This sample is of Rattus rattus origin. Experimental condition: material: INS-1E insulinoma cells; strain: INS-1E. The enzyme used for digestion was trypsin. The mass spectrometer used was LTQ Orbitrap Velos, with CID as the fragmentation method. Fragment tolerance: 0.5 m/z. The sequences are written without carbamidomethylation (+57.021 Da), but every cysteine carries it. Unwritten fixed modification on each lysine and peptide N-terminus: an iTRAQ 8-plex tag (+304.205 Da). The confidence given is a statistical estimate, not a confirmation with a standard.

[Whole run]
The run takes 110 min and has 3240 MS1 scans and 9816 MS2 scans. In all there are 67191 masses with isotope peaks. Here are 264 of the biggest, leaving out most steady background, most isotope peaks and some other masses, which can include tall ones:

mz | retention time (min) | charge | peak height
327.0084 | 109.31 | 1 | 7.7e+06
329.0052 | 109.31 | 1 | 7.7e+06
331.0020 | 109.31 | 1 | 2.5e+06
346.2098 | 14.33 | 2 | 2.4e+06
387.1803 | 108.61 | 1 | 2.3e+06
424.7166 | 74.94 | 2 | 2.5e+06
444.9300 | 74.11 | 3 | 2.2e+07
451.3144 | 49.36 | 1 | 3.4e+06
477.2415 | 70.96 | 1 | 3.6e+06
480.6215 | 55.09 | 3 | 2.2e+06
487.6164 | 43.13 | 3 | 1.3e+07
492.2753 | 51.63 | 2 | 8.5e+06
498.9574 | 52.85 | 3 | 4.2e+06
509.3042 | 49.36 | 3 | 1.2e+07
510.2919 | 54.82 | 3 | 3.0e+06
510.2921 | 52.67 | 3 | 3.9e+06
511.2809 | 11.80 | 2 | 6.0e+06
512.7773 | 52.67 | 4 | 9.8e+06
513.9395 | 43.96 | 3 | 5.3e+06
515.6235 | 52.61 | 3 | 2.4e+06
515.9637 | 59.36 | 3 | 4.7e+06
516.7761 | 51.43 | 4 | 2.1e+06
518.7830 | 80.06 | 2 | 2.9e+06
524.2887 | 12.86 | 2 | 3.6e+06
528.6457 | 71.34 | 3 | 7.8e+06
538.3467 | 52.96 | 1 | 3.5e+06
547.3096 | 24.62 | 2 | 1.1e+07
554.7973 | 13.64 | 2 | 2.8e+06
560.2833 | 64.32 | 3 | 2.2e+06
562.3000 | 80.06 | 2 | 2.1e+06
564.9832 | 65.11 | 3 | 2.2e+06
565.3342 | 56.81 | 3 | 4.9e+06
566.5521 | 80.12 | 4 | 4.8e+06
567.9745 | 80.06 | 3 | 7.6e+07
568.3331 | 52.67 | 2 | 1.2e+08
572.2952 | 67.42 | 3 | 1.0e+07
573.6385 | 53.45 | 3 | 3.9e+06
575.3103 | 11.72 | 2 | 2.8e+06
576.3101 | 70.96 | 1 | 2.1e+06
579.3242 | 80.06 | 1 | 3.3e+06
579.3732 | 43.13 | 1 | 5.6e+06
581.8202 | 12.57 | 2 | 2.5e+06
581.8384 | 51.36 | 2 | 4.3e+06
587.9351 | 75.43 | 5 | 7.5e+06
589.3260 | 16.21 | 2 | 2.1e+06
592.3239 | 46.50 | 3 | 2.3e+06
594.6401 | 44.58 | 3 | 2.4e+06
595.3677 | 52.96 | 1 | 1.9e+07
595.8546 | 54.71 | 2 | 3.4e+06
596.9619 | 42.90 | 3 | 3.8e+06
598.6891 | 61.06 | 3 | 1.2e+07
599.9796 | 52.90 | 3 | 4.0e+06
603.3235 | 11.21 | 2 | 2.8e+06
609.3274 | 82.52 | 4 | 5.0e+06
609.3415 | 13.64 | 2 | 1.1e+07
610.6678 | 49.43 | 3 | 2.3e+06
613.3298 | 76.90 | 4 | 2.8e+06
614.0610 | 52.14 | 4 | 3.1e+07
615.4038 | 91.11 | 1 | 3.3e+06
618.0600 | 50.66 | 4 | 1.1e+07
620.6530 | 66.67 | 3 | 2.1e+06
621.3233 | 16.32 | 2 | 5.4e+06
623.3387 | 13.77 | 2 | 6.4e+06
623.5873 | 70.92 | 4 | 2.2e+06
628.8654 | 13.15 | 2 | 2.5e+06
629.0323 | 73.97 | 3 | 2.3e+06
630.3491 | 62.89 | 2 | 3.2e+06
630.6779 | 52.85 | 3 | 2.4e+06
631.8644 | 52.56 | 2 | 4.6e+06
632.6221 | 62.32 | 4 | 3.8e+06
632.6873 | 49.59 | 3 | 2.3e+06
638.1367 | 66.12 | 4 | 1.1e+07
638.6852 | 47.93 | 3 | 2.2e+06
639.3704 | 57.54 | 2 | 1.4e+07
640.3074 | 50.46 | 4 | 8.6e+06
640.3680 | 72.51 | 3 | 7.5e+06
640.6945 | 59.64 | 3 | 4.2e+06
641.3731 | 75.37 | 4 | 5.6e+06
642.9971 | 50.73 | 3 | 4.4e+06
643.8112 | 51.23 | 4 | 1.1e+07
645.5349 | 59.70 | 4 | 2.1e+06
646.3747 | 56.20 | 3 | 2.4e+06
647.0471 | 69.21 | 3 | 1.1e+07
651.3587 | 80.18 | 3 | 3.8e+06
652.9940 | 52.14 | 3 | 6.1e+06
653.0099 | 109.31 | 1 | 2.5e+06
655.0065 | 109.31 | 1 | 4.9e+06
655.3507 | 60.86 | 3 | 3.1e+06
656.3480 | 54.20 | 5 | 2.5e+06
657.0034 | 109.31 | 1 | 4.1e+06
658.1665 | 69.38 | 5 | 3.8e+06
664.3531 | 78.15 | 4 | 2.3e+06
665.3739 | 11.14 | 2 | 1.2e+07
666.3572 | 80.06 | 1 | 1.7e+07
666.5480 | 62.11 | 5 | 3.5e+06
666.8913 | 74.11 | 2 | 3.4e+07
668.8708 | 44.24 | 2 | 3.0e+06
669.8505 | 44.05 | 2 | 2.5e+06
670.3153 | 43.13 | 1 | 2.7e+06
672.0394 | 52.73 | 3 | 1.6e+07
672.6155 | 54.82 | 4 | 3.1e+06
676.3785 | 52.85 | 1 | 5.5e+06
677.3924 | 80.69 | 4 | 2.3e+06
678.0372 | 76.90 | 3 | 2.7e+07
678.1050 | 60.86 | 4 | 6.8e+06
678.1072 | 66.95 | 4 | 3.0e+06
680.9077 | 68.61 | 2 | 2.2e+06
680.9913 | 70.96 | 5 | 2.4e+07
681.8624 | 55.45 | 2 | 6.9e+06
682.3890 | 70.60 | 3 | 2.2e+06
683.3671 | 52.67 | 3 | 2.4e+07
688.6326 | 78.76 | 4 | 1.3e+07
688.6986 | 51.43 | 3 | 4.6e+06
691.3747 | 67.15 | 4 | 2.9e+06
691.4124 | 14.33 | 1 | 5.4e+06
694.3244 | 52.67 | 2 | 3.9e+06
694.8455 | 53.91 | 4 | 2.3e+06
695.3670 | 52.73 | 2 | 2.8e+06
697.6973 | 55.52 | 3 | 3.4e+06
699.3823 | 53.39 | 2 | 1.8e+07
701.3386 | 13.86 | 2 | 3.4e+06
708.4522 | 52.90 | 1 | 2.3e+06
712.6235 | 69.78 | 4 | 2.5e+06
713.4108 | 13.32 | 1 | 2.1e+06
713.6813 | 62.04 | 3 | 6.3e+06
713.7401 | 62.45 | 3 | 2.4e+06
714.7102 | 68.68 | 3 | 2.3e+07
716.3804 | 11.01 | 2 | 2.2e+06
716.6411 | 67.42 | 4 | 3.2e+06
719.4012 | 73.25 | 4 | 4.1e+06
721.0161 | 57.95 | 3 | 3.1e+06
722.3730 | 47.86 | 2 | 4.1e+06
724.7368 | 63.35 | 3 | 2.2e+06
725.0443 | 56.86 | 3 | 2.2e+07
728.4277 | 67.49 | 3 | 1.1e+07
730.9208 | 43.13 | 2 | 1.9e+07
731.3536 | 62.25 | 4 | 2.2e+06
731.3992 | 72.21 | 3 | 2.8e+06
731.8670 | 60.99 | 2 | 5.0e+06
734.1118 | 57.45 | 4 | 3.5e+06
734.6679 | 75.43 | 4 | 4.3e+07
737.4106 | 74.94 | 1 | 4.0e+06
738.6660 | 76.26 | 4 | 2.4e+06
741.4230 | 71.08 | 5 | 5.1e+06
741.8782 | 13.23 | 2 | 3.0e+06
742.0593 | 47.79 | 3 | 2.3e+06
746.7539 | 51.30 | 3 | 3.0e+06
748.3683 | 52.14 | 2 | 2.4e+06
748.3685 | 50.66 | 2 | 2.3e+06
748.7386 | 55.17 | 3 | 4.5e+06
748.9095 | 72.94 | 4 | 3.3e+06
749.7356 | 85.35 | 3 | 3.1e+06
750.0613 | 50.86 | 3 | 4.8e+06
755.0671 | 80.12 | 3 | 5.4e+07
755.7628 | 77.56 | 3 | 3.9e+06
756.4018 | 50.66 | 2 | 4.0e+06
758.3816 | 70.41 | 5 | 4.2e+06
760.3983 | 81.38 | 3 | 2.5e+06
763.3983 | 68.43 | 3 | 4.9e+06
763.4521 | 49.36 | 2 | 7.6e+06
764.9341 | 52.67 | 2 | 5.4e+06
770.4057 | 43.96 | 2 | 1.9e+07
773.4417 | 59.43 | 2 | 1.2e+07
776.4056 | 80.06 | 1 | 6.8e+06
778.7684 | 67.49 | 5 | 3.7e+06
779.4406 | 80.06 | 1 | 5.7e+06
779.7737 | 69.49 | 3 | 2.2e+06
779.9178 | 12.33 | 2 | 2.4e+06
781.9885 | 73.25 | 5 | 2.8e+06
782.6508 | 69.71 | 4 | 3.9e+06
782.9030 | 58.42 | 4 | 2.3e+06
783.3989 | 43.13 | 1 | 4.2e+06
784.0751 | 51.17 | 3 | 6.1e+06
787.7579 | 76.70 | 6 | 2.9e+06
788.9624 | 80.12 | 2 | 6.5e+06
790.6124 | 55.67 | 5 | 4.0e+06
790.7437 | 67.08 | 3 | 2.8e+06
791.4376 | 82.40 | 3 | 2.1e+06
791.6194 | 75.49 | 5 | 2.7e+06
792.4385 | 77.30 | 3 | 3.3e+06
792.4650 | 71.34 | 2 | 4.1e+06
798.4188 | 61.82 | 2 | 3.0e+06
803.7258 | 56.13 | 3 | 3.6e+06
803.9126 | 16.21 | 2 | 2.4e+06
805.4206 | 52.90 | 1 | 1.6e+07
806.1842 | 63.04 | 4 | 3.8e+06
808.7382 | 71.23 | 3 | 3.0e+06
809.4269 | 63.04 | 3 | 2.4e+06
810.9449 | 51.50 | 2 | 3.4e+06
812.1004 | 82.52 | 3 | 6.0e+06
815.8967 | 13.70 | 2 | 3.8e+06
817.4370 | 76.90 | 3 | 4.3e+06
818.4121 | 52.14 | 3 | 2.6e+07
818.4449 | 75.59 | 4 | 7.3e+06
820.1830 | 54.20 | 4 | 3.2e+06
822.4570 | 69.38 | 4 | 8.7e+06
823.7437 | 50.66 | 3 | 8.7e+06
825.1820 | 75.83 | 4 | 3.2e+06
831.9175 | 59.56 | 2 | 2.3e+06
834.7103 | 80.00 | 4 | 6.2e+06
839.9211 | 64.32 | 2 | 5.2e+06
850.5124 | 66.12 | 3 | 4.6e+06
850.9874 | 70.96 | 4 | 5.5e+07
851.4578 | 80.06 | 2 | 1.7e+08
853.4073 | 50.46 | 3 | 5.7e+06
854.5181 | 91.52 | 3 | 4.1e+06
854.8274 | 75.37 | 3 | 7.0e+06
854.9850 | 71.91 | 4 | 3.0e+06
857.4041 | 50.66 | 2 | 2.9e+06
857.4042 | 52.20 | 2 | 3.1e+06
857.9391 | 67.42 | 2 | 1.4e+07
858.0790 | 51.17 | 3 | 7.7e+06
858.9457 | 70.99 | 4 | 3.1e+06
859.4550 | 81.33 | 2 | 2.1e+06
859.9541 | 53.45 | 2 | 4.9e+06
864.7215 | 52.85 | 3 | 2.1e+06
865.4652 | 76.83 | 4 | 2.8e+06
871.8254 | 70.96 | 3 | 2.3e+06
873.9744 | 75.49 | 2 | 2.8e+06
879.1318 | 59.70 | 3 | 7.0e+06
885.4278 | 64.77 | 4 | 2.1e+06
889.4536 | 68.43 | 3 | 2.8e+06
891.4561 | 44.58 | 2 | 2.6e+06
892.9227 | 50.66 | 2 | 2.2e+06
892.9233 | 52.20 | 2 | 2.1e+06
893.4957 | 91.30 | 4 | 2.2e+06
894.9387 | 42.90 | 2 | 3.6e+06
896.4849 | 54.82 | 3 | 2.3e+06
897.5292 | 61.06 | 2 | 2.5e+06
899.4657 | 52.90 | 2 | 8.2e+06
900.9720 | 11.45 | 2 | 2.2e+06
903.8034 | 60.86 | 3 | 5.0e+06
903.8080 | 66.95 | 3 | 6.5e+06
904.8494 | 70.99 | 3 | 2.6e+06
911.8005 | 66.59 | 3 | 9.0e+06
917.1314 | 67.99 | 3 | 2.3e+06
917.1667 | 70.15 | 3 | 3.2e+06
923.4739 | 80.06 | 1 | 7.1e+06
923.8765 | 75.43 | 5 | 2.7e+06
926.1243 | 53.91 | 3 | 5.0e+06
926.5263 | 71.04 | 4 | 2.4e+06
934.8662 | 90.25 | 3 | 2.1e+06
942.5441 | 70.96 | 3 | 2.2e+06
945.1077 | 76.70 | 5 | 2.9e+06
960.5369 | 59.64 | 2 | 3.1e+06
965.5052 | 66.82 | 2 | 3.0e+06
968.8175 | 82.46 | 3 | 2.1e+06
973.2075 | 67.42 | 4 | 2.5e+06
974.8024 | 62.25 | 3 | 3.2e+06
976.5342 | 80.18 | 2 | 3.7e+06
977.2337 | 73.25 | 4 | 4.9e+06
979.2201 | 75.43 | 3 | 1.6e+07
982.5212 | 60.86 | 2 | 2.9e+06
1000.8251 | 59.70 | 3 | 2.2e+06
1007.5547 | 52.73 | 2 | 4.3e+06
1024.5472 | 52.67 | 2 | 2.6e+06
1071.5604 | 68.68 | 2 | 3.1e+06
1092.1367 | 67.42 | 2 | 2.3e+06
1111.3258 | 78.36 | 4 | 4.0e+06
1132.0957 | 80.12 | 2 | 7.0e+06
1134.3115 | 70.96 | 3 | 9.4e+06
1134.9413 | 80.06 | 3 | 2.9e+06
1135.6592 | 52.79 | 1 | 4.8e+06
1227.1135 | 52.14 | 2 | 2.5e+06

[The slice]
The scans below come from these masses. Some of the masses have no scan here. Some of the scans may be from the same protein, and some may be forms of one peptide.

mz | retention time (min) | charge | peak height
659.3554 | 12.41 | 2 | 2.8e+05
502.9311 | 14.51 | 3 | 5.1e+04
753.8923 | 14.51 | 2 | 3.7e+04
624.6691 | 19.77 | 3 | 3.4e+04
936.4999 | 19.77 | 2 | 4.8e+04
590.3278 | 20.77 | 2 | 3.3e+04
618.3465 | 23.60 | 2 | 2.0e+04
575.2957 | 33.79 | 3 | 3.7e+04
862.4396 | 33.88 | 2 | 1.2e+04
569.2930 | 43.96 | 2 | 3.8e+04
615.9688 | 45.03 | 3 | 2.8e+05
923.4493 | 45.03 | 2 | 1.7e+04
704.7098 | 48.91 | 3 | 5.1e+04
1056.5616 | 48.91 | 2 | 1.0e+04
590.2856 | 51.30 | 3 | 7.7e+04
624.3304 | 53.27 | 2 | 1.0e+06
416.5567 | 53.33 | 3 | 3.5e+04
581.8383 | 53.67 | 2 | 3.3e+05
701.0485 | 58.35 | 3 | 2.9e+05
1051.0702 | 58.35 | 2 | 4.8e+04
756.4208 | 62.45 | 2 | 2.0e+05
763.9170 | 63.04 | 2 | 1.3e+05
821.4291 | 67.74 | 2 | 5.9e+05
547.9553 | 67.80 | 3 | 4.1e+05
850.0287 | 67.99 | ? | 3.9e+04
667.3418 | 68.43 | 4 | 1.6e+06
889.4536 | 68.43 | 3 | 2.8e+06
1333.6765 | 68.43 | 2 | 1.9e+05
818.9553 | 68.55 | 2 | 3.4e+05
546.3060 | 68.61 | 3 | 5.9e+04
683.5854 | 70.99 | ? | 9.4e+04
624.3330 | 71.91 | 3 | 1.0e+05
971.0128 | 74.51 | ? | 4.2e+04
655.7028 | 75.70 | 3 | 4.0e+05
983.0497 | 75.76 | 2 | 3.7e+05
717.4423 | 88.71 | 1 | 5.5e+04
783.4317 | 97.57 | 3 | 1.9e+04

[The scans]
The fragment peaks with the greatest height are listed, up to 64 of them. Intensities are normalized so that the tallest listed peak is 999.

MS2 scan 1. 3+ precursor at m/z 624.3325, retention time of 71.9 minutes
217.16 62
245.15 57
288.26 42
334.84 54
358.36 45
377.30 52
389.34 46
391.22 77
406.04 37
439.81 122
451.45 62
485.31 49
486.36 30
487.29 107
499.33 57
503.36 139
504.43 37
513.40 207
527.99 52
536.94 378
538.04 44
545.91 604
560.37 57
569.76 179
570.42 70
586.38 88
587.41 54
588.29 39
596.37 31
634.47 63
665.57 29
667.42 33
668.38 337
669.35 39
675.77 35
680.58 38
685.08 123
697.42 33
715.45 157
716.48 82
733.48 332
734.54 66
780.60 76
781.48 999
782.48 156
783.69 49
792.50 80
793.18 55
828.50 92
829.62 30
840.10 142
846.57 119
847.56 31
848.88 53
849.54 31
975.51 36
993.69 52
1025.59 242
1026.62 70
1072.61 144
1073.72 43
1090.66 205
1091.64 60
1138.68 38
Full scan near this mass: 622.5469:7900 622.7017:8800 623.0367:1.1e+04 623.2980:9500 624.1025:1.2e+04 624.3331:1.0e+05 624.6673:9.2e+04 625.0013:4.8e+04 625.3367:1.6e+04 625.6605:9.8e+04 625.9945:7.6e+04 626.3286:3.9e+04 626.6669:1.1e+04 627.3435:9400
Putative IDs:
* TM(+15.99)DLPFLETNTLR [high]
Peak annotations: 288.26 y2 | 389.34 y3 | 439.81 b5(2+) | 485.31 y4-H2O | 503.36 y4 | 513.40 b6(2+) | 536.94 y9-H2O(2+) | 545.91 y9(2+) | 569.76 b7(2+) | 586.38 y5-H2O | 634.47 b8(2+) | 668.38 b3 | 669.35 b3 isotope | 685.08 b9(2+) | 715.45 y6-H2O | 716.48 y6-H2O isotope | 733.48 y6 or y12(2+) | 781.48 b4 | 782.48 b4 isotope | 792.50 b11(2+) | 828.50 y7-H2O | 829.62 y7-H2O isotope | 840.10 b12-H2O(2+) | 846.57 y7 | 847.56 y7 isotope | 993.69 y8 | 1025.59 b6 | 1026.62 b6 isotope | 1072.61 y9-H2O | 1073.72 y9-H2O isotope | 1090.66 y9 | 1091.64 y9 isotope | 1138.68 b7

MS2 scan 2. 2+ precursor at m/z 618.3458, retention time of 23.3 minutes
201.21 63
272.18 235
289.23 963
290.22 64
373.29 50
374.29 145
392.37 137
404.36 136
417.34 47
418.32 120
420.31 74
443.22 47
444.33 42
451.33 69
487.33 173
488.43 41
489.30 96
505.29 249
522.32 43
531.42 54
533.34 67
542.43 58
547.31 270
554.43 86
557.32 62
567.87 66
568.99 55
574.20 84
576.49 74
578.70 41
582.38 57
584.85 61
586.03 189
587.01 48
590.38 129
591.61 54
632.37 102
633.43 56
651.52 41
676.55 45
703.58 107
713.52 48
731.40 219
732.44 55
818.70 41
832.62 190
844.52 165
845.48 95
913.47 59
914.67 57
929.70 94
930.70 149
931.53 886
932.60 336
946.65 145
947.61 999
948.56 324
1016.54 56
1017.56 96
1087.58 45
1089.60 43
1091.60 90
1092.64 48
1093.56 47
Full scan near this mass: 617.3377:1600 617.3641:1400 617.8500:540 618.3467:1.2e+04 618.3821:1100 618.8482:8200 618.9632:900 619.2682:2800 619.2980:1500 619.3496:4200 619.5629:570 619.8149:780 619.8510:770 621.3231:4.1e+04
Putative IDs:
* SIVVEDNR [high]
Peak annotations: 272.18 y2-NH3 | 289.23 y2 | 392.37 b1 | 404.36 y3 | 487.33 b2-H2O | 488.43 b2-H2O isotope | 505.29 b2 | 533.34 y4 | 576.49 a3 | 632.37 y5 | 633.43 y5 isotope | 703.58 b4 | 713.52 y6-H2O | 731.40 y6 | 732.44 y6 isotope | 832.62 b5 | 844.52 y7 | 845.48 y7 isotope | 947.61 b6 | 948.56 b6 isotope

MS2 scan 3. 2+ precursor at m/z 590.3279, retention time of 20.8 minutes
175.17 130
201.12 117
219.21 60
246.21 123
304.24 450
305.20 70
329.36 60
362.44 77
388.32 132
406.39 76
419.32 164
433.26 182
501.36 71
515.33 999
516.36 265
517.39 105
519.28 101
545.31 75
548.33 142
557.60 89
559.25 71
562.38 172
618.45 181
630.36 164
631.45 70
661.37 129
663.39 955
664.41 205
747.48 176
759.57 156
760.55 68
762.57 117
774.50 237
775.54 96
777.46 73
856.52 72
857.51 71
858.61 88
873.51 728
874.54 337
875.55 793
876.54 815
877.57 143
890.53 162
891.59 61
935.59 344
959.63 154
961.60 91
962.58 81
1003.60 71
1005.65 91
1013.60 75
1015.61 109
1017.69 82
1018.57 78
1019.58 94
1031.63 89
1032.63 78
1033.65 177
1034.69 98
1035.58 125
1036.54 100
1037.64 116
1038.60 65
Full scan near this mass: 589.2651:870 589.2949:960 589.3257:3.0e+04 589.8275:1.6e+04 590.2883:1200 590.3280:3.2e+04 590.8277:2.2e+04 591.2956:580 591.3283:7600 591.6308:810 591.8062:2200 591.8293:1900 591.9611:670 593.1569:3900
Putative IDs:
* TLVEEER [high]
Peak annotations: 175.17 y1 | 304.24 y2 | 406.39 b1 | 433.26 y3 | 501.36 b2-H2O | 519.28 b2 | 545.31 y4-NH3 | 562.38 y4 | 618.45 b3 | 661.37 y5 | 747.48 b4 | 774.50 y6 | 775.54 y6 isotope | 858.61 b5-H2O | 876.54 b5 | 877.57 b5 isotope | 1005.65 b6

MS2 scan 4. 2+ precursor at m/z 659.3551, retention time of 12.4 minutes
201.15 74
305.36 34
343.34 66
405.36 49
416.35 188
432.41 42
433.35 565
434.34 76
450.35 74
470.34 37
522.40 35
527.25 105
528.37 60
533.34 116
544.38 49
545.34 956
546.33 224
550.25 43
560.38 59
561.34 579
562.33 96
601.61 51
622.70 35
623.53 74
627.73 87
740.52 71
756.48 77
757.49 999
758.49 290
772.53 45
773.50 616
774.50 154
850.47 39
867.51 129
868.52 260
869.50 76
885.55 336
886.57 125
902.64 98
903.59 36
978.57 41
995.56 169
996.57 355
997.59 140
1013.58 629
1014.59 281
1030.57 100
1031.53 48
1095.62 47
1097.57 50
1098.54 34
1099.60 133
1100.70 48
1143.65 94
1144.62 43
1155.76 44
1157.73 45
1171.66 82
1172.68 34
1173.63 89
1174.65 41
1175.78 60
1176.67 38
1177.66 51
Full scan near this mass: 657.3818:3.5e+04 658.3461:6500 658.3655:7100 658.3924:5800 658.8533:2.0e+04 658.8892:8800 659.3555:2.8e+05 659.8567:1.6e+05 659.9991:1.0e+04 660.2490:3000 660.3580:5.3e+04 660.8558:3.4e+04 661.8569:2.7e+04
Putative IDs:
* QQPDEQLR [high]
Peak annotations: 405.36 a1 | 416.35 y3 | 433.35 b1 | 434.34 b1 isotope | 533.34 a2 | 544.38 b2-NH3 | 545.34 y4 | 546.33 y4 isotope | 561.34 b2 | 562.33 b2 isotope | 740.52 y6-NH3 | 756.48 b4-NH3 | 757.49 y6 | 758.49 y6 isotope | 773.50 b4 | 774.50 b4 isotope | 867.51 y7-H2O | 868.52 y7-NH3 | 869.50 y7-NH3 isotope | 885.55 y7 | 886.57 y7 isotope | 902.64 b5 | 903.59 b5 isotope | 1013.58 b6-NH3 | 1014.59 b6-NH3 isotope | 1030.57 b6 | 1031.53 b6 isotope | 1143.65 b7 | 1144.62 b7 isotope

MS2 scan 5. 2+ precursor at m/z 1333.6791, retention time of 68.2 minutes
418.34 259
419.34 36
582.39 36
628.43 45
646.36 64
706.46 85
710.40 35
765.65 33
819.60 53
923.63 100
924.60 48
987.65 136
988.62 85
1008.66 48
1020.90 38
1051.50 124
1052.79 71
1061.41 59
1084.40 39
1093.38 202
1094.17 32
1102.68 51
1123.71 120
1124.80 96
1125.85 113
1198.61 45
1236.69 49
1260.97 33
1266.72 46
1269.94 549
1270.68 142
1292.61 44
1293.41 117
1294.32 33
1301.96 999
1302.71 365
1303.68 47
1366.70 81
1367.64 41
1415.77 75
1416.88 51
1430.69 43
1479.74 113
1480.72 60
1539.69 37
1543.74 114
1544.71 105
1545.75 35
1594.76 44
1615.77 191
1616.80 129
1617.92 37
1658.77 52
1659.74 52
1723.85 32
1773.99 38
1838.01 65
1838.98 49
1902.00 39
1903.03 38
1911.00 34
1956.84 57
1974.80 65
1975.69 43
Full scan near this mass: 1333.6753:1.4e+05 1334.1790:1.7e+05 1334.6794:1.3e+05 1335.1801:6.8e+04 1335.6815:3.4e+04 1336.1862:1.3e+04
Putative IDs:
* IPIHNEDITYDELVLM(+15.99)M(+15.99)QR [fairly high]
Peak annotations: 418.34 b1 | 419.34 b1 isotope | 628.43 b3 | 710.40 y5 | 1008.66 b6 | 1051.50 y8 | 1123.71 b7 | 1124.80 b7 isotope | 1236.69 b8 | 1430.69 y11 | 1543.74 y12 | 1544.71 y12 isotope | 1615.77 b11 | 1616.80 b11 isotope | 1658.77 y13 | 1659.74 y13 isotope | 1902.00 y15 | 1903.03 y15 isotope

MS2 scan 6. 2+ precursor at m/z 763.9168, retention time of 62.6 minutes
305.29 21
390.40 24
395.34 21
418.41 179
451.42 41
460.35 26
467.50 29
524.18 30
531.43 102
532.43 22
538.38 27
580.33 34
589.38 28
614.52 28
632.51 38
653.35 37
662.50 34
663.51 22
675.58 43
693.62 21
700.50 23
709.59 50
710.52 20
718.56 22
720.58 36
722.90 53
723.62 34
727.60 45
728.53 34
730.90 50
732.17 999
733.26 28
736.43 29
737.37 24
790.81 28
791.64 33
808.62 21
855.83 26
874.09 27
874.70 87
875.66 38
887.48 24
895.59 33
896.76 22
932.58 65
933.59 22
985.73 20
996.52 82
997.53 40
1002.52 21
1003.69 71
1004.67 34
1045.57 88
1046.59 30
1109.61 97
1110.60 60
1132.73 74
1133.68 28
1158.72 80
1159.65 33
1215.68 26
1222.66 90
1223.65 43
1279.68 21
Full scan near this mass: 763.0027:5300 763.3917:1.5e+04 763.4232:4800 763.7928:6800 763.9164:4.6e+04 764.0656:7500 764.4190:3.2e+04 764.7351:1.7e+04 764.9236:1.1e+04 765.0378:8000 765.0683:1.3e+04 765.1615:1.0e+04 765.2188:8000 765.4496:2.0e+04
Putative IDs:
* LMSGSSRSLER [low]
Peak annotations: 390.40 a1 | 418.41 b1 | 531.43 b2-H2O | 532.43 b2-H2O isotope | 693.62 b4 | 1109.61 y10

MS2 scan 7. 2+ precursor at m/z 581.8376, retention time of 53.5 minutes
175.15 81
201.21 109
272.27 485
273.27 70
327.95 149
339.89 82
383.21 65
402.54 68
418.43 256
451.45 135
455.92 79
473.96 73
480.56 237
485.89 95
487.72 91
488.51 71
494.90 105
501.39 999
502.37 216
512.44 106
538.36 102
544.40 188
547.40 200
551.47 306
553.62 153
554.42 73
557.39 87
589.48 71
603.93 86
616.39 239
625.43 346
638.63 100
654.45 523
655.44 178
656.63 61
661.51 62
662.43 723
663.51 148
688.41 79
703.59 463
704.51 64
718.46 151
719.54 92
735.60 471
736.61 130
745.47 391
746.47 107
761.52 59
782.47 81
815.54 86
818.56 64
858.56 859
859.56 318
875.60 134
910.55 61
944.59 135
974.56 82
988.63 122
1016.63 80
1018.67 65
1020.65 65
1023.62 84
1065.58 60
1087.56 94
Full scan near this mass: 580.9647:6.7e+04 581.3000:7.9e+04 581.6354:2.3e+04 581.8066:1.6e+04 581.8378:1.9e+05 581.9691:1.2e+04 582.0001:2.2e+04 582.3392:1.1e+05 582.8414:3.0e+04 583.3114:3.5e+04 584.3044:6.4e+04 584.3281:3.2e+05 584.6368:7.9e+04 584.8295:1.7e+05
Putative IDs:
* LEDVNIR [high]
Peak annotations: 175.15 y1 | 418.43 b1 | 501.39 y4 | 502.37 y4 isotope | 547.40 b2 | 616.39 y5 | 662.43 b3 | 663.51 b3 isotope | 745.47 y6 | 746.47 y6 isotope | 761.52 b4 | 858.56 b5-NH3 | 859.56 b5-NH3 isotope | 875.60 b5 | 988.63 b6

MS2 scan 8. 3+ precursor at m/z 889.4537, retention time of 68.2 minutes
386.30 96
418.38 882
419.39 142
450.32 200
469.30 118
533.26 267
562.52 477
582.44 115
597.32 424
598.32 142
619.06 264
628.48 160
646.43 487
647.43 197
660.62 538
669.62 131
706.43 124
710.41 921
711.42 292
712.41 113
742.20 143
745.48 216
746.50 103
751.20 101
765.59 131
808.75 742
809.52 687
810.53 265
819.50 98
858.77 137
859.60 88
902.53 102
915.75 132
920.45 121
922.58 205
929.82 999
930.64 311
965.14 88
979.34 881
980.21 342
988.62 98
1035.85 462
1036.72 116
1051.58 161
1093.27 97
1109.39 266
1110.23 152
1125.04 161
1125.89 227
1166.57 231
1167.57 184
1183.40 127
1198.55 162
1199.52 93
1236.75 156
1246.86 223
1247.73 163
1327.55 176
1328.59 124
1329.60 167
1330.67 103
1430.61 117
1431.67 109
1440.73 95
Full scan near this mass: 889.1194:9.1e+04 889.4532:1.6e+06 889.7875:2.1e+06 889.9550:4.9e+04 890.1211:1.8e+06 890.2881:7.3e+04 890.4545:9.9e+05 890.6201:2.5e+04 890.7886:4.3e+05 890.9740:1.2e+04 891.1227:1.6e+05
The same neutral mass as scan 5, at another charge and at about the same time. Shared peaks include scan 5's b1, b3, b8, y5, y8 and y11.
Putative IDs:
* IPIHNEDITYDELVLM(+15.99)M(+15.99)QR [high]
Peak annotations: 418.38 b1 | 419.39 b1 isotope | 450.32 y3 | 562.52 b7(2+) | 597.32 y4 | 598.32 y4 isotope | 619.06 b8(2+) | 628.48 b3 | 660.62 b9-H2O(2+) | 669.62 b9(2+) | 710.41 y5 | 711.42 y5 isotope | 742.20 b10-H2O(2+) | 751.20 b10(2+) | 765.59 b4 | 808.75 b11(2+) | 809.52 y6 | 810.53 y6 isotope | 922.58 y7 | 929.82 b13(2+) | 979.34 b14(2+) | 1035.85 b15(2+) | 1051.58 y8 | 1109.39 b16(2+) | 1125.04 y18(2+) | 1166.57 y9 | 1167.57 y9 isotope | 1236.75 b8 | 1246.86 b18(2+) | 1329.60 y10 | 1330.67 y10 isotope | 1430.61 y11 | 1431.67 y11 isotope

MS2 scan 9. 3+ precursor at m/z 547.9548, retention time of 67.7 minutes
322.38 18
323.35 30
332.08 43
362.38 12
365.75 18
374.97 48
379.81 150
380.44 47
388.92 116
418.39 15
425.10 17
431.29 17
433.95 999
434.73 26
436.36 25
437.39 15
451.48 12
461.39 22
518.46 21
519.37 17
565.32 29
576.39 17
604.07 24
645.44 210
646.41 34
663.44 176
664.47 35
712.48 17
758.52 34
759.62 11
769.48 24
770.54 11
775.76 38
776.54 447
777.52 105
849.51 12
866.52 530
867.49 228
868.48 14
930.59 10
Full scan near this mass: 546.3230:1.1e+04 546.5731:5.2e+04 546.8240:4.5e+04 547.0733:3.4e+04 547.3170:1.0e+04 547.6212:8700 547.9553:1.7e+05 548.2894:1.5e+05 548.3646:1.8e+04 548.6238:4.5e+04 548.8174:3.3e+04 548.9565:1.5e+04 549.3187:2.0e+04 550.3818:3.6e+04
Putative IDs:
* GVDSIPGFEFNR [high]
Peak annotations: 388.92 b5(2+) | 433.95 y7(2+) | 436.36 y3 | 461.39 b2 | 565.32 y4 | 604.07 b9(2+) | 645.44 b4-H2O | 646.41 b4-H2O isotope | 663.44 b4 | 664.47 b4 isotope | 758.52 b5-H2O | 759.62 b5-H2O isotope | 769.48 y6 | 770.54 y6 isotope | 776.54 b5 | 777.52 b5 isotope | 866.52 y7 | 867.49 y7 isotope | 930.59 b7

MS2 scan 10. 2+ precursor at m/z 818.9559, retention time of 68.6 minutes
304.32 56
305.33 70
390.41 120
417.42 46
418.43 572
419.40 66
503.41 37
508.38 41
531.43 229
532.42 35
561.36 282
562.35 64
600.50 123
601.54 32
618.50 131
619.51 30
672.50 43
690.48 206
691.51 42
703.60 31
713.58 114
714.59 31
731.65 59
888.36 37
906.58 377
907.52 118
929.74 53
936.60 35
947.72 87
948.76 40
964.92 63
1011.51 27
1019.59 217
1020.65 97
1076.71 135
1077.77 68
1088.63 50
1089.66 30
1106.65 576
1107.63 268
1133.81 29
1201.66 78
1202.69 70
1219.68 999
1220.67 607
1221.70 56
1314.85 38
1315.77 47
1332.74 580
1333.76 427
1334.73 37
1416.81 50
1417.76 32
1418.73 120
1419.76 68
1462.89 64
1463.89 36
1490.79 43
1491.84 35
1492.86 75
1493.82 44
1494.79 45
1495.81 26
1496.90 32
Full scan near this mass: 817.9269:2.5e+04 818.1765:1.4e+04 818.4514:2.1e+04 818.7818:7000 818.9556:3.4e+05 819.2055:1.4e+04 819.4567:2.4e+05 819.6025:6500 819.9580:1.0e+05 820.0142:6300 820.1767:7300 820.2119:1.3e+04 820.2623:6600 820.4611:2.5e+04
Putative IDs:
* ILSLSEEGSLER [high]
Peak annotations: 304.32 y2 | 390.41 a1 | 417.42 y3 | 418.43 b1 | 419.40 b1 isotope | 503.41 a2 | 531.43 b2 | 532.42 b2 isotope | 561.36 y5 | 562.35 y5 isotope | 600.50 b3-H2O | 601.54 b3-H2O isotope | 618.50 b3 | 619.51 b3 isotope | 672.50 y6-H2O | 690.48 y6 | 691.51 y6 isotope | 703.60 a4 | 713.58 b4-H2O | 731.65 b4 | 906.58 y8 | 907.52 y8 isotope | 929.74 b6-H2O | 947.72 b6 | 948.76 b6 isotope | 1019.59 y9 | 1020.65 y9 isotope | 1076.71 b7 | 1077.77 b7 isotope | 1088.63 y10-H2O | 1106.65 y10 | 1107.63 y10 isotope | 1133.81 b8 | 1201.66 y11-H2O | 1219.68 y11 | 1315.77 b10-H2O | 1462.89 b11 | 1463.89 b11 isotope

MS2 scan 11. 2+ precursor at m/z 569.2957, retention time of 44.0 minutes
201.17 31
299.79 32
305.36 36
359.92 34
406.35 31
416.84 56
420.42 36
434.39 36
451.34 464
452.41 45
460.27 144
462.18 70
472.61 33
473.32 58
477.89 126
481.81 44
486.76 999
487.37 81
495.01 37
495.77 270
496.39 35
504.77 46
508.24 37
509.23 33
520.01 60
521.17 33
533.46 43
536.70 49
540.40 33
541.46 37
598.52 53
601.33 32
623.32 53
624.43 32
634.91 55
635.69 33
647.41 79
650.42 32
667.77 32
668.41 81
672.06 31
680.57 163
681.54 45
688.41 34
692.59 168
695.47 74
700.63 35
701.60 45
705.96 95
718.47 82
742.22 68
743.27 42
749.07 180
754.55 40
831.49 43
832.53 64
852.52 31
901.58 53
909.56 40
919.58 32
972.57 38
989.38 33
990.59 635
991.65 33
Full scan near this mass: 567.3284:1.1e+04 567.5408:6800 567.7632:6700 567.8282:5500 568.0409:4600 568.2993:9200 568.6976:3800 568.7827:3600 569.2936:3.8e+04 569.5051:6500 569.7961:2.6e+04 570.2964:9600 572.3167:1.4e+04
Putative IDs: unassigned

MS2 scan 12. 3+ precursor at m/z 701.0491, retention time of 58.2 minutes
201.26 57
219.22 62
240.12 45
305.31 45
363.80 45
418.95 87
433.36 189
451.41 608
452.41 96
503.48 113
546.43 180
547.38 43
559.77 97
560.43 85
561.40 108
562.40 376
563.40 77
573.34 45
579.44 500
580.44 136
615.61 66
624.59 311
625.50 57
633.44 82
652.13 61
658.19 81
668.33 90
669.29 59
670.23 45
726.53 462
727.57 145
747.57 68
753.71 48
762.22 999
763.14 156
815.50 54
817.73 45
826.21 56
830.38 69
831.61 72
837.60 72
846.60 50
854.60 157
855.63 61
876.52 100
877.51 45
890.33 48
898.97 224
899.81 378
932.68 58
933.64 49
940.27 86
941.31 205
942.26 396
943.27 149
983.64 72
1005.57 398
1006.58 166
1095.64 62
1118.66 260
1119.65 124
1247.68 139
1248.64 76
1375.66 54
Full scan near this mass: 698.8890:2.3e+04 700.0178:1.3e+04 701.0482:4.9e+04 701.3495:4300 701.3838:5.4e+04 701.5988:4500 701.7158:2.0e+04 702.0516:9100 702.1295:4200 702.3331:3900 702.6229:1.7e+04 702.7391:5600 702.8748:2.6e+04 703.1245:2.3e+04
Putative IDs:
* QLSNEELEQFQK [high]
Peak annotations: 363.80 y3(2+) | 433.36 b1 | 451.41 y1 | 452.41 y1 isotope | 503.48 b6(2+) | 546.43 b2 | 547.38 b2 isotope | 559.77 b7(2+) | 561.40 y2-H2O | 562.40 y2-NH3 | 563.40 y2-NH3 isotope | 579.44 y2 | 580.44 y2 isotope | 624.59 b8(2+) | 633.44 b3 | 726.53 y3 | 727.57 y3 isotope | 747.57 b4 | 762.22 b10(2+) | 837.60 y4-NH3 | 854.60 y4 | 855.63 y4 isotope | 876.52 b5 | 877.51 b5 isotope | 983.64 y5 | 1005.57 b6 | 1006.58 b6 isotope | 1118.66 b7 | 1119.65 b7 isotope | 1247.68 b8 | 1248.64 b8 isotope | 1375.66 b9

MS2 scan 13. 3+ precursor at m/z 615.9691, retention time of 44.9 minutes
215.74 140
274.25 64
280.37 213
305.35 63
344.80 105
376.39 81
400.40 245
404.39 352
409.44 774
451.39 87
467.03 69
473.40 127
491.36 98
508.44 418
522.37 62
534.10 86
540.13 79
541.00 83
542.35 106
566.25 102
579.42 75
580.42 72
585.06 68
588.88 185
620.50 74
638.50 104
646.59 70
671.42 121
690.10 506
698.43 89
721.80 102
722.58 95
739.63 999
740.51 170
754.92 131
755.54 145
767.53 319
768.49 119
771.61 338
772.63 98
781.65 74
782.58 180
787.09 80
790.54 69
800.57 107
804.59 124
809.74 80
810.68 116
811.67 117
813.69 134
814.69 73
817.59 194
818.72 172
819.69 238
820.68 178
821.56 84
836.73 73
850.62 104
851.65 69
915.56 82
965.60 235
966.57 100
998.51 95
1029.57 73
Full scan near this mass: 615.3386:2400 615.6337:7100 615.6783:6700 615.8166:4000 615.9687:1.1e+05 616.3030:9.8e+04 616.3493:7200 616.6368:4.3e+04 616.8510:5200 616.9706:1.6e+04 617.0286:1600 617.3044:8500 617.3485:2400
Putative IDs:
* VSFEM(+15.99)DEEERVR [high]
Peak annotations: 215.74 y3(2+) | 274.25 y2 | 280.37 y4(2+) | 344.80 y5(2+) | 376.39 a1 | 404.39 b1 | 409.44 y6(2+) | 467.03 y7(2+) | 473.40 b2-H2O | 491.36 b2 | 542.35 y4-NH3 | 620.50 b3-H2O | 638.50 b3 | 671.42 y5-NH3 | 721.80 y11(2+) | 767.53 b4 | 768.49 b4 isotope | 787.09 b10(2+) | 817.59 y6 | 836.73 b11(2+) | 1029.57 b6

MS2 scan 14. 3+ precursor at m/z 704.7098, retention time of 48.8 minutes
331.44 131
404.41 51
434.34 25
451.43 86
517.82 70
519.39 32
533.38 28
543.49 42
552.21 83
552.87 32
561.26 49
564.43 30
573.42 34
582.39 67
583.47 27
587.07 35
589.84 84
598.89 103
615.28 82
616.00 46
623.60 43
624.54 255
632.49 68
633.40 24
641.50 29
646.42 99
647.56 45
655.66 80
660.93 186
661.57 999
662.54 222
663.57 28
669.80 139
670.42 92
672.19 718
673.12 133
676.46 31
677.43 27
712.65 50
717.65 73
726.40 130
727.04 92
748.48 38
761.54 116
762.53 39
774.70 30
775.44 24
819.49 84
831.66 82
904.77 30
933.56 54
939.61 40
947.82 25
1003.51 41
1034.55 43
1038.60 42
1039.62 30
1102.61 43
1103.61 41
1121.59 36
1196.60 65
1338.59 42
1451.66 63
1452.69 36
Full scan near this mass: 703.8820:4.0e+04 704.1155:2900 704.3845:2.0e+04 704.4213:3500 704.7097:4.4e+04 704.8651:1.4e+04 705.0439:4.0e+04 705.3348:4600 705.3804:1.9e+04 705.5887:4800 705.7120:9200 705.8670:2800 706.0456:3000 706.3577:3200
Putative IDs:
* EDQAANTSCGLPLK [high]
Peak annotations: 331.44 y3(2+) | 451.43 y1 | 517.82 b7(2+) | 552.21 b8-H2O(2+) | 564.43 y2 | 641.50 b9(2+) | 660.93 b10-H2O(2+) | 661.57 y3 | 662.54 y3 isotope | 669.80 b10(2+) | 726.40 b11(2+) | 748.48 b4 | 774.70 y4 | 819.49 b5 | 831.66 y5 or b13(2+) | 933.56 b6 | 1034.55 b7 | 1121.59 b8 | 1338.59 b10 | 1451.66 b11 | 1452.69 b11 isotope

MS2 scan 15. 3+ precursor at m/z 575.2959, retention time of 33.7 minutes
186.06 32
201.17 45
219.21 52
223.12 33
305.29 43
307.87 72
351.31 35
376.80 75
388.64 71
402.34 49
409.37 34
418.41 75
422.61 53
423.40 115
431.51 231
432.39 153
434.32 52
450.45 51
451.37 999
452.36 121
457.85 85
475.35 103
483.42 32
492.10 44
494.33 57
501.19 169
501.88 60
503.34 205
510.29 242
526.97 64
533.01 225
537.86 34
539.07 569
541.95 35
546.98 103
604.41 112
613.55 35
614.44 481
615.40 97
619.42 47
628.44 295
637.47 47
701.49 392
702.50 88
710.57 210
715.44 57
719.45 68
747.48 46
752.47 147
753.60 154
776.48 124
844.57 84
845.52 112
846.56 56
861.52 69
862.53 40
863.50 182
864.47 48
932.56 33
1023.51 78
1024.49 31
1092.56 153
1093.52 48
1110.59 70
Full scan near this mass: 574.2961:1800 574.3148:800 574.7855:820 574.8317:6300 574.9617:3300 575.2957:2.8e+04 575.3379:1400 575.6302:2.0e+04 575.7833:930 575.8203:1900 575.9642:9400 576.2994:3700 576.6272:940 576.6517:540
Putative IDs:
* GLEDGSCSYK [high]
Peak annotations: 307.87 y2(2+) | 351.31 y3(2+) | 423.40 b6-H2O(2+) | 431.51 y4(2+) | 434.32 y1-NH3 | 451.37 y1 | 452.36 y1 isotope | 475.35 b2 | 494.33 y6-H2O(2+) | 503.34 y6(2+) or b7-H2O(2+) | 546.98 b8-H2O(2+) | 604.41 b3 | 614.44 y2 | 615.40 y2 isotope | 628.44 b9-H2O(2+) | 637.47 b9(2+) | 701.49 y3 | 702.50 y3 isotope | 719.45 b4 | 776.48 b5 | 845.52 b6-H2O | 846.56 b6-H2O isotope | 861.52 y4 | 862.53 y4 isotope | 863.50 b6 | 864.47 b6 isotope | 1023.51 b7 | 1024.49 b7 isotope | 1092.56 b8-H2O | 1093.52 b8-H2O isotope | 1110.59 b8

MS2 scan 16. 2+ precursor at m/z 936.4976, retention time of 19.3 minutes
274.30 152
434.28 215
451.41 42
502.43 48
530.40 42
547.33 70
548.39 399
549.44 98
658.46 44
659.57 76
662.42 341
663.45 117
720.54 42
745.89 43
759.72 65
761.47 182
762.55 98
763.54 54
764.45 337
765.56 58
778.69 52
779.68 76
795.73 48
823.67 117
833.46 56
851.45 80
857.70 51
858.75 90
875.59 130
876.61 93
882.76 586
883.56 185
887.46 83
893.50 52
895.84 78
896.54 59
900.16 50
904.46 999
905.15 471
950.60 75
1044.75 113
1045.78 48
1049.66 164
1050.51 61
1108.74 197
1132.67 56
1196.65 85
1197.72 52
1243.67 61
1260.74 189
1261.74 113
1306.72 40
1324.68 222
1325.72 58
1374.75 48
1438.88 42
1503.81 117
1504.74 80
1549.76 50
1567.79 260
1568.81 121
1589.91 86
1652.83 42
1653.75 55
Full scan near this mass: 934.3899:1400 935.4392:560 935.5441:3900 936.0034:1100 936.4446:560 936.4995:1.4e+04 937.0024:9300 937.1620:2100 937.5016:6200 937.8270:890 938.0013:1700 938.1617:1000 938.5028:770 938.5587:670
Putative IDs:
* ENTDSVVM(+15.99)QPK [high]
Peak annotations: 434.28 b1 | 451.41 y1 | 548.39 y2 or b2 | 658.46 y3-H2O | 659.57 y3-NH3 | 764.45 b4 | 765.56 b4 isotope | 823.67 y4 | 833.46 b5-H2O | 851.45 b5 | 950.60 b6 | 1049.66 b7 | 1050.51 b7 isotope | 1108.74 y7 | 1196.65 b8 | 1197.72 b8 isotope | 1324.68 b9 or y9 | 1438.88 y10

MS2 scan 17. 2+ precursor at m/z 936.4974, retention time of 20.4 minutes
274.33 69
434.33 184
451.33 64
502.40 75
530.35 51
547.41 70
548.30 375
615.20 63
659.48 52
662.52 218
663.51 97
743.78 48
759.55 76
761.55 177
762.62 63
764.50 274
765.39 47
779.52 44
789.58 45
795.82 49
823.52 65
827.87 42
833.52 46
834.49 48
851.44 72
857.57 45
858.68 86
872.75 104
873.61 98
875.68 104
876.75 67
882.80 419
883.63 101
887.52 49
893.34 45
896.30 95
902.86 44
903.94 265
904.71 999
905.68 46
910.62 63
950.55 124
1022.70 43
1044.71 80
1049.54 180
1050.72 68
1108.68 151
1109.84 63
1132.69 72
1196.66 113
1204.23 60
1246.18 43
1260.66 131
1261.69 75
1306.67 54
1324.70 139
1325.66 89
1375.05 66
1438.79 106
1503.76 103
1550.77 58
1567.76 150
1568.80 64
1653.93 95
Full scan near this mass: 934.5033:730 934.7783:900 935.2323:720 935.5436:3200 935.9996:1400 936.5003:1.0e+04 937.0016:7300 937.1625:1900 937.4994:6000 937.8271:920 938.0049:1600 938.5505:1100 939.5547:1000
The same precursor as scan 16. Recurring here: that scan's b5, b6, b7, b8, y1, y4, y7 and y10.
Putative IDs:
* ENTDSVVM(+15.99)QPK [high]
Peak annotations: 434.33 b1 | 451.33 y1 | 548.30 b2 | 659.48 y3-NH3 | 764.50 b4 | 765.39 b4 isotope | 823.52 y4 | 833.52 b5-H2O | 834.49 b5-NH3 | 851.44 b5 | 950.55 b6 | 1049.54 b7 | 1050.72 b7 isotope | 1108.68 y7 | 1109.84 y7 isotope | 1196.66 b8 | 1324.70 y9 or b9 | 1438.79 y10

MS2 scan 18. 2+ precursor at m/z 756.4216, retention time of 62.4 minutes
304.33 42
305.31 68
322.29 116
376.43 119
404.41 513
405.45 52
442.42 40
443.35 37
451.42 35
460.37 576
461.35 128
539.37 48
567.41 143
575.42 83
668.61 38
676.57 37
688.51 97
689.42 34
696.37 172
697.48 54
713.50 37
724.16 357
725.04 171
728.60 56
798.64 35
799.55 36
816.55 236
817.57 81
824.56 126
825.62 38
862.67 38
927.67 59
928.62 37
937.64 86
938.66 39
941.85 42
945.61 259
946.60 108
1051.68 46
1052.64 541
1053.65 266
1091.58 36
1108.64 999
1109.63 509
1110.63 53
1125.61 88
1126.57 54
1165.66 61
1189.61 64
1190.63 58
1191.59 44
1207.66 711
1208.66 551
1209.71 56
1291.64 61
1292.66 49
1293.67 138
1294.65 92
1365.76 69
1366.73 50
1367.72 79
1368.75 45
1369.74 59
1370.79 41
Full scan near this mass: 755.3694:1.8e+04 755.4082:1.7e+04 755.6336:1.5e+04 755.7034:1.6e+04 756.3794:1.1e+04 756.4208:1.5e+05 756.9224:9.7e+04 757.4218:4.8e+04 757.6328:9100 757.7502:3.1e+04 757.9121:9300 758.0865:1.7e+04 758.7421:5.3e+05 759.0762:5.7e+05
Putative IDs:
* VYEQLDLTAR [high]
Peak annotations: 376.43 a1 | 404.41 b1 | 405.45 b1 isotope | 442.42 y4-H2O | 460.37 y4 | 461.35 y4 isotope | 539.37 a2 | 567.41 b2 | 575.42 y5 | 668.61 a3 | 688.51 y6 | 689.42 y6 isotope | 696.37 b3 | 697.48 b3 isotope | 798.64 y7-H2O | 799.55 y7-NH3 | 816.55 y7 | 817.57 y7 isotope | 824.56 b4 | 825.62 b4 isotope | 927.67 y8-H2O | 937.64 b5 | 938.66 b5 isotope | 945.61 y8 | 946.60 y8 isotope | 1052.64 b6 | 1053.65 b6 isotope | 1091.58 y9-NH3 | 1108.64 y9 | 1109.63 y9 isotope | 1165.66 b7

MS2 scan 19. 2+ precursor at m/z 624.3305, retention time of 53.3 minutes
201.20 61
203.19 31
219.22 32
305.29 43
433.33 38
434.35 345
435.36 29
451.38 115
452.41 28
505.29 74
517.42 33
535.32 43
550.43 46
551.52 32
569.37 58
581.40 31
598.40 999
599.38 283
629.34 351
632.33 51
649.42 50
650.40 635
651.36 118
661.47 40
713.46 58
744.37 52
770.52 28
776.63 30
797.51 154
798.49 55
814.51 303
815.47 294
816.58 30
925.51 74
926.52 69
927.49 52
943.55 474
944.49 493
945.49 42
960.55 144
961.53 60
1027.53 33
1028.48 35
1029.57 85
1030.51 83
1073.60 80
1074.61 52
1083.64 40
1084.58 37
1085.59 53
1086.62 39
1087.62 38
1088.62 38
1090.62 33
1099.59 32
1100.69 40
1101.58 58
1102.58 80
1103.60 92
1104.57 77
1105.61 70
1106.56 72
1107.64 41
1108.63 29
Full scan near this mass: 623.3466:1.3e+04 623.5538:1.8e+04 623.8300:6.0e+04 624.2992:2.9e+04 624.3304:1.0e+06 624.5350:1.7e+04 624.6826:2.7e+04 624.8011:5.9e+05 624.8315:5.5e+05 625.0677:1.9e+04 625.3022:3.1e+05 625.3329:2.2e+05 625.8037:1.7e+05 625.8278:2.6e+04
Putative IDs:
* ETDFYLR [high]
Peak annotations: 433.33 y3-H2O | 434.35 b1 | 435.36 b1 isotope | 451.38 y3 | 452.41 y3 isotope | 517.42 b2-H2O | 535.32 b2 | 581.40 y4-NH3 | 598.40 y4 | 599.38 y4 isotope | 632.33 b3-H2O | 650.40 b3 | 651.36 b3 isotope | 713.46 y5 | 797.51 b4 | 798.49 b4 isotope | 814.51 y6 | 960.55 b5 | 961.53 b5 isotope | 1073.60 b6 | 1074.61 b6 isotope

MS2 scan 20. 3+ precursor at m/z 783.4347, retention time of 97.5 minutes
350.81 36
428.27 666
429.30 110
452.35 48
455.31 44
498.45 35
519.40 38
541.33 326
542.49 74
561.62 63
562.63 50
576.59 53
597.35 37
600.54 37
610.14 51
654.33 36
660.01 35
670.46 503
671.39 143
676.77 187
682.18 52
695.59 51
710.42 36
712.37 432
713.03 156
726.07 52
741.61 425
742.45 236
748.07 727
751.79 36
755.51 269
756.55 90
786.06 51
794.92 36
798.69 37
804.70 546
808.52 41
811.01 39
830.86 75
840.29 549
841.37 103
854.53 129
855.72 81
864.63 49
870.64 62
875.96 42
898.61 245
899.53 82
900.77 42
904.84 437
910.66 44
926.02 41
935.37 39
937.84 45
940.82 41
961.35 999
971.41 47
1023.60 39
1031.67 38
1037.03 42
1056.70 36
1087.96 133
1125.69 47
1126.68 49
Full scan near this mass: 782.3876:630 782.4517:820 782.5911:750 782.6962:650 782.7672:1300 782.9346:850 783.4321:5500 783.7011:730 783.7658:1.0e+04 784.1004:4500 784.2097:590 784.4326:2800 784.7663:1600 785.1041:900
Putative IDs:
* FSM(+15.99)VLPEVEAALAEIPGVR [high]
Peak annotations: 428.27 y4 | 429.30 y4 isotope | 452.35 b1 | 541.33 y5 | 542.49 y5 isotope | 670.46 y6 | 671.39 y6 isotope | 676.77 b9(2+) | 712.37 b10(2+) | 726.07 y14(2+) | 741.61 y7 | 742.45 y7 isotope | 748.07 b11(2+) | 804.70 b12(2+) | 840.29 b13(2+) | 854.53 y8 | 855.72 y8 isotope | 898.61 b5 | 899.53 b5 isotope | 904.84 b14(2+) | 961.35 b15(2+) | 1087.96 b18(2+) | 1125.69 y11

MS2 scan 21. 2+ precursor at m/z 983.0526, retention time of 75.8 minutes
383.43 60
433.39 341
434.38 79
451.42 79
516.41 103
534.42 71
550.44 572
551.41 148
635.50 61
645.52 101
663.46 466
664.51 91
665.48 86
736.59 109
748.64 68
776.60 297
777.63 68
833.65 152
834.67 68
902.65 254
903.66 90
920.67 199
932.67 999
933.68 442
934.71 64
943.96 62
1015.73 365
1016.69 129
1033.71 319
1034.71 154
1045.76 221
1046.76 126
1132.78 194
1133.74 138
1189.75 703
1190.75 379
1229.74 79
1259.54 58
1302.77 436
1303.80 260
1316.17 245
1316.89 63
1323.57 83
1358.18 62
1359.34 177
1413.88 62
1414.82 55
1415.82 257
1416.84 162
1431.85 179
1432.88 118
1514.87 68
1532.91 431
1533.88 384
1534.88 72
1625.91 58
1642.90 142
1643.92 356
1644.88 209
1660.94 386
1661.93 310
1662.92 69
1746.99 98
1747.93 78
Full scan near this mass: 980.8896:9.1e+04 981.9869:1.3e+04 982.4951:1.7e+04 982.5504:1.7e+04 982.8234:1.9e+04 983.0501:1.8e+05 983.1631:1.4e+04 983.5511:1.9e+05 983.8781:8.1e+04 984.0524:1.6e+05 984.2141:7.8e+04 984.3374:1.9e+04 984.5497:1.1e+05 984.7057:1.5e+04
Putative IDs:
* QTELGSLPVADVLYR [high]
Peak annotations: 433.39 b1 | 451.42 y3 | 516.41 b2-H2O | 534.42 b2 | 550.44 y4 | 551.41 y4 isotope | 635.50 a3 | 645.52 b3-H2O | 663.46 b3 | 664.51 b3 isotope | 665.48 y5 | 736.59 y6 | 748.64 a4 | 776.60 b4 | 777.63 b4 isotope | 833.65 b5 | 834.67 b5 isotope | 902.65 b6-H2O | 920.67 b6 | 932.67 y8 | 933.68 y8 isotope | 1015.73 b7-H2O | 1033.71 b7 | 1034.71 b7 isotope | 1045.76 y9 | 1046.76 y9 isotope | 1132.78 y10 | 1133.74 y10 isotope | 1189.75 y11 | 1190.75 y11 isotope | 1229.74 b9 | 1302.77 y12 | 1303.80 y12 isotope | 1413.88 y13-H2O | 1415.82 b11 | 1416.84 b11 isotope | 1431.85 y13 | 1432.88 y13 isotope | 1532.91 y14 | 1533.88 y14 isotope

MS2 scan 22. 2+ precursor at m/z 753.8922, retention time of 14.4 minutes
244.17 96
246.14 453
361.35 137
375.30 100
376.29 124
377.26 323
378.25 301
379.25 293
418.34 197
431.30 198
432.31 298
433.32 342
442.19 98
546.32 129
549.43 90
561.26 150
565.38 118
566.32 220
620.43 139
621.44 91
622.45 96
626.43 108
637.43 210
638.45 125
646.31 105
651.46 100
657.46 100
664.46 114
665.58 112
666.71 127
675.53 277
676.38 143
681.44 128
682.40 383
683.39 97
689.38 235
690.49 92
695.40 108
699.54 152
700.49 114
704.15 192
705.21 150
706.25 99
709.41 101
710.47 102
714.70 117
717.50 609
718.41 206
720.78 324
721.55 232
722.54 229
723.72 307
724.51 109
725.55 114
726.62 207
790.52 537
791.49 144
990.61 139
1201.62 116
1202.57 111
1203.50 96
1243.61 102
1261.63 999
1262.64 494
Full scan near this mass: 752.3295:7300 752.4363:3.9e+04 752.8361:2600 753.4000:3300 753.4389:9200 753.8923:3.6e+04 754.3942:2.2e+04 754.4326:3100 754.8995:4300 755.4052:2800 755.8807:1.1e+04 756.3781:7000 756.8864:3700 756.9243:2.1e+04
Putative IDs:
* LQEDAERDAR [high]
Peak annotations: 246.14 y2 | 361.35 y3 | 418.34 b1 | 546.32 b2 | 646.31 y5 | 657.46 b3-H2O | 675.53 b3 | 676.38 b3 isotope | 717.50 y6 | 718.41 y6 isotope | 790.52 b4 | 791.49 b4 isotope | 990.61 b6 | 1243.61 b8-H2O | 1261.63 b8 | 1262.64 b8 isotope

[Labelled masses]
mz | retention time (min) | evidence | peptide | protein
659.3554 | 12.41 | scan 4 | QQPDEQLR | Hnrnpl
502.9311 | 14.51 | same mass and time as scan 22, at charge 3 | LQEDAERDAR | Gnat3
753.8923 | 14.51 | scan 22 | LQEDAERDAR | Gnat3
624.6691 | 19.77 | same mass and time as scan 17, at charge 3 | ENTDSVVM(+15.99)QPK | Cebpz
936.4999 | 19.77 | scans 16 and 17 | ENTDSVVM(+15.99)QPK | Cebpz
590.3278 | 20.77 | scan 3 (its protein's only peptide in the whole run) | TLVEEER | Srcin1 (rests on one peptide)
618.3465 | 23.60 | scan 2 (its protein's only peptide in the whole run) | SIVVEDNR | Timm21 (rests on one peptide)
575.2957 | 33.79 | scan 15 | GLEDGSCSYK | Hnrnpl
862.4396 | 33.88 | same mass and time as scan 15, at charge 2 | GLEDGSCSYK | Hnrnpl
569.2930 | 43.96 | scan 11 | no label | -
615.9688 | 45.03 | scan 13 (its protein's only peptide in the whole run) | VSFEM(+15.99)DEEERVR | Chchd6 (rests on one peptide)
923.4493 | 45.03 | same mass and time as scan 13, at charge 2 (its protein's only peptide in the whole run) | VSFEM(+15.99)DEEERVR | Chchd6 (rests on one peptide)
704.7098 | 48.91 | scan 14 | EDQAANTSCGLPLK | Hectd4
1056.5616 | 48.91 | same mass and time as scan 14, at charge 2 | EDQAANTSCGLPLK | Hectd4
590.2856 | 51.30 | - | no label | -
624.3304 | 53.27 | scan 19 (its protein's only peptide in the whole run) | ETDFYLR | Abt1 (rests on one peptide)
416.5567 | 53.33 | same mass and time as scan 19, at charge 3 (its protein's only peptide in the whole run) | ETDFYLR | Abt1 (rests on one peptide)
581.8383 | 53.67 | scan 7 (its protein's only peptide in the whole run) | LEDVNIR | Tpd52 (rests on one peptide)
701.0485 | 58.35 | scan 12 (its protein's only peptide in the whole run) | QLSNEELEQFQK | Iars1 (rests on one peptide)
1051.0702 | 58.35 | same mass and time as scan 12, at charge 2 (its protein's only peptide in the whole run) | QLSNEELEQFQK | Iars1 (rests on one peptide)
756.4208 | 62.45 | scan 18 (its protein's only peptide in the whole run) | VYEQLDLTAR | Cdr2l (rests on one peptide)
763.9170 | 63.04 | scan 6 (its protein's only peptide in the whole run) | LMSGSSRSLER (uncertain) | Frmd5, if the peptide is right (rests on one peptide)
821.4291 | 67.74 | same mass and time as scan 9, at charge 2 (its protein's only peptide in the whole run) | GVDSIPGFEFNR | Rnpep (rests on one peptide)
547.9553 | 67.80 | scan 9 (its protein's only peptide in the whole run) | GVDSIPGFEFNR | Rnpep (rests on one peptide)
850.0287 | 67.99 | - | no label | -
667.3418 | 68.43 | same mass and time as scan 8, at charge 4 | IPIHNEDITYDELVLM(+15.99)M(+15.99)QR | Tfg
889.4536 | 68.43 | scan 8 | IPIHNEDITYDELVLM(+15.99)M(+15.99)QR | Tfg
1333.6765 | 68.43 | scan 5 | IPIHNEDITYDELVLM(+15.99)M(+15.99)QR | Tfg
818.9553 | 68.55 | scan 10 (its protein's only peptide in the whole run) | ILSLSEEGSLER | Rapgef2 (rests on one peptide)
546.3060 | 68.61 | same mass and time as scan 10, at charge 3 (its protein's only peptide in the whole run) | ILSLSEEGSLER | Rapgef2 (rests on one peptide)
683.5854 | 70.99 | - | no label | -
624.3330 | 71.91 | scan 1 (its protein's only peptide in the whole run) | TM(+15.99)DLPFLETNTLR | Plcg1 (rests on one peptide)
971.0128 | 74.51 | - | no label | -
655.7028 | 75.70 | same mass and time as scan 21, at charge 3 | QTELGSLPVADVLYR | Hectd4
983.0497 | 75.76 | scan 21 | QTELGSLPVADVLYR | Hectd4
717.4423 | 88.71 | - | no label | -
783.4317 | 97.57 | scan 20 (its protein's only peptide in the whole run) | FSM(+15.99)VLPEVEAALAEIPGVR | Isoc1 (rests on one peptide)

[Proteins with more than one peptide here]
- Scans 4 and 15: 2 peptides of Heterogeneous nuclear ribonucleoprotein L (Hnrnpl, F1LQ48, Rattus norvegicus). These scans cover residues 20-27 and 500-509 of its 623 residues.
- Scans 14 and 21: 2 peptides of HECT domain E3 ubiquitin protein ligase 4 (Hectd4, A0A8I5ZZM0, Rattus norvegicus). These scans cover residues 332-346 and 590-603 of its 4506 residues.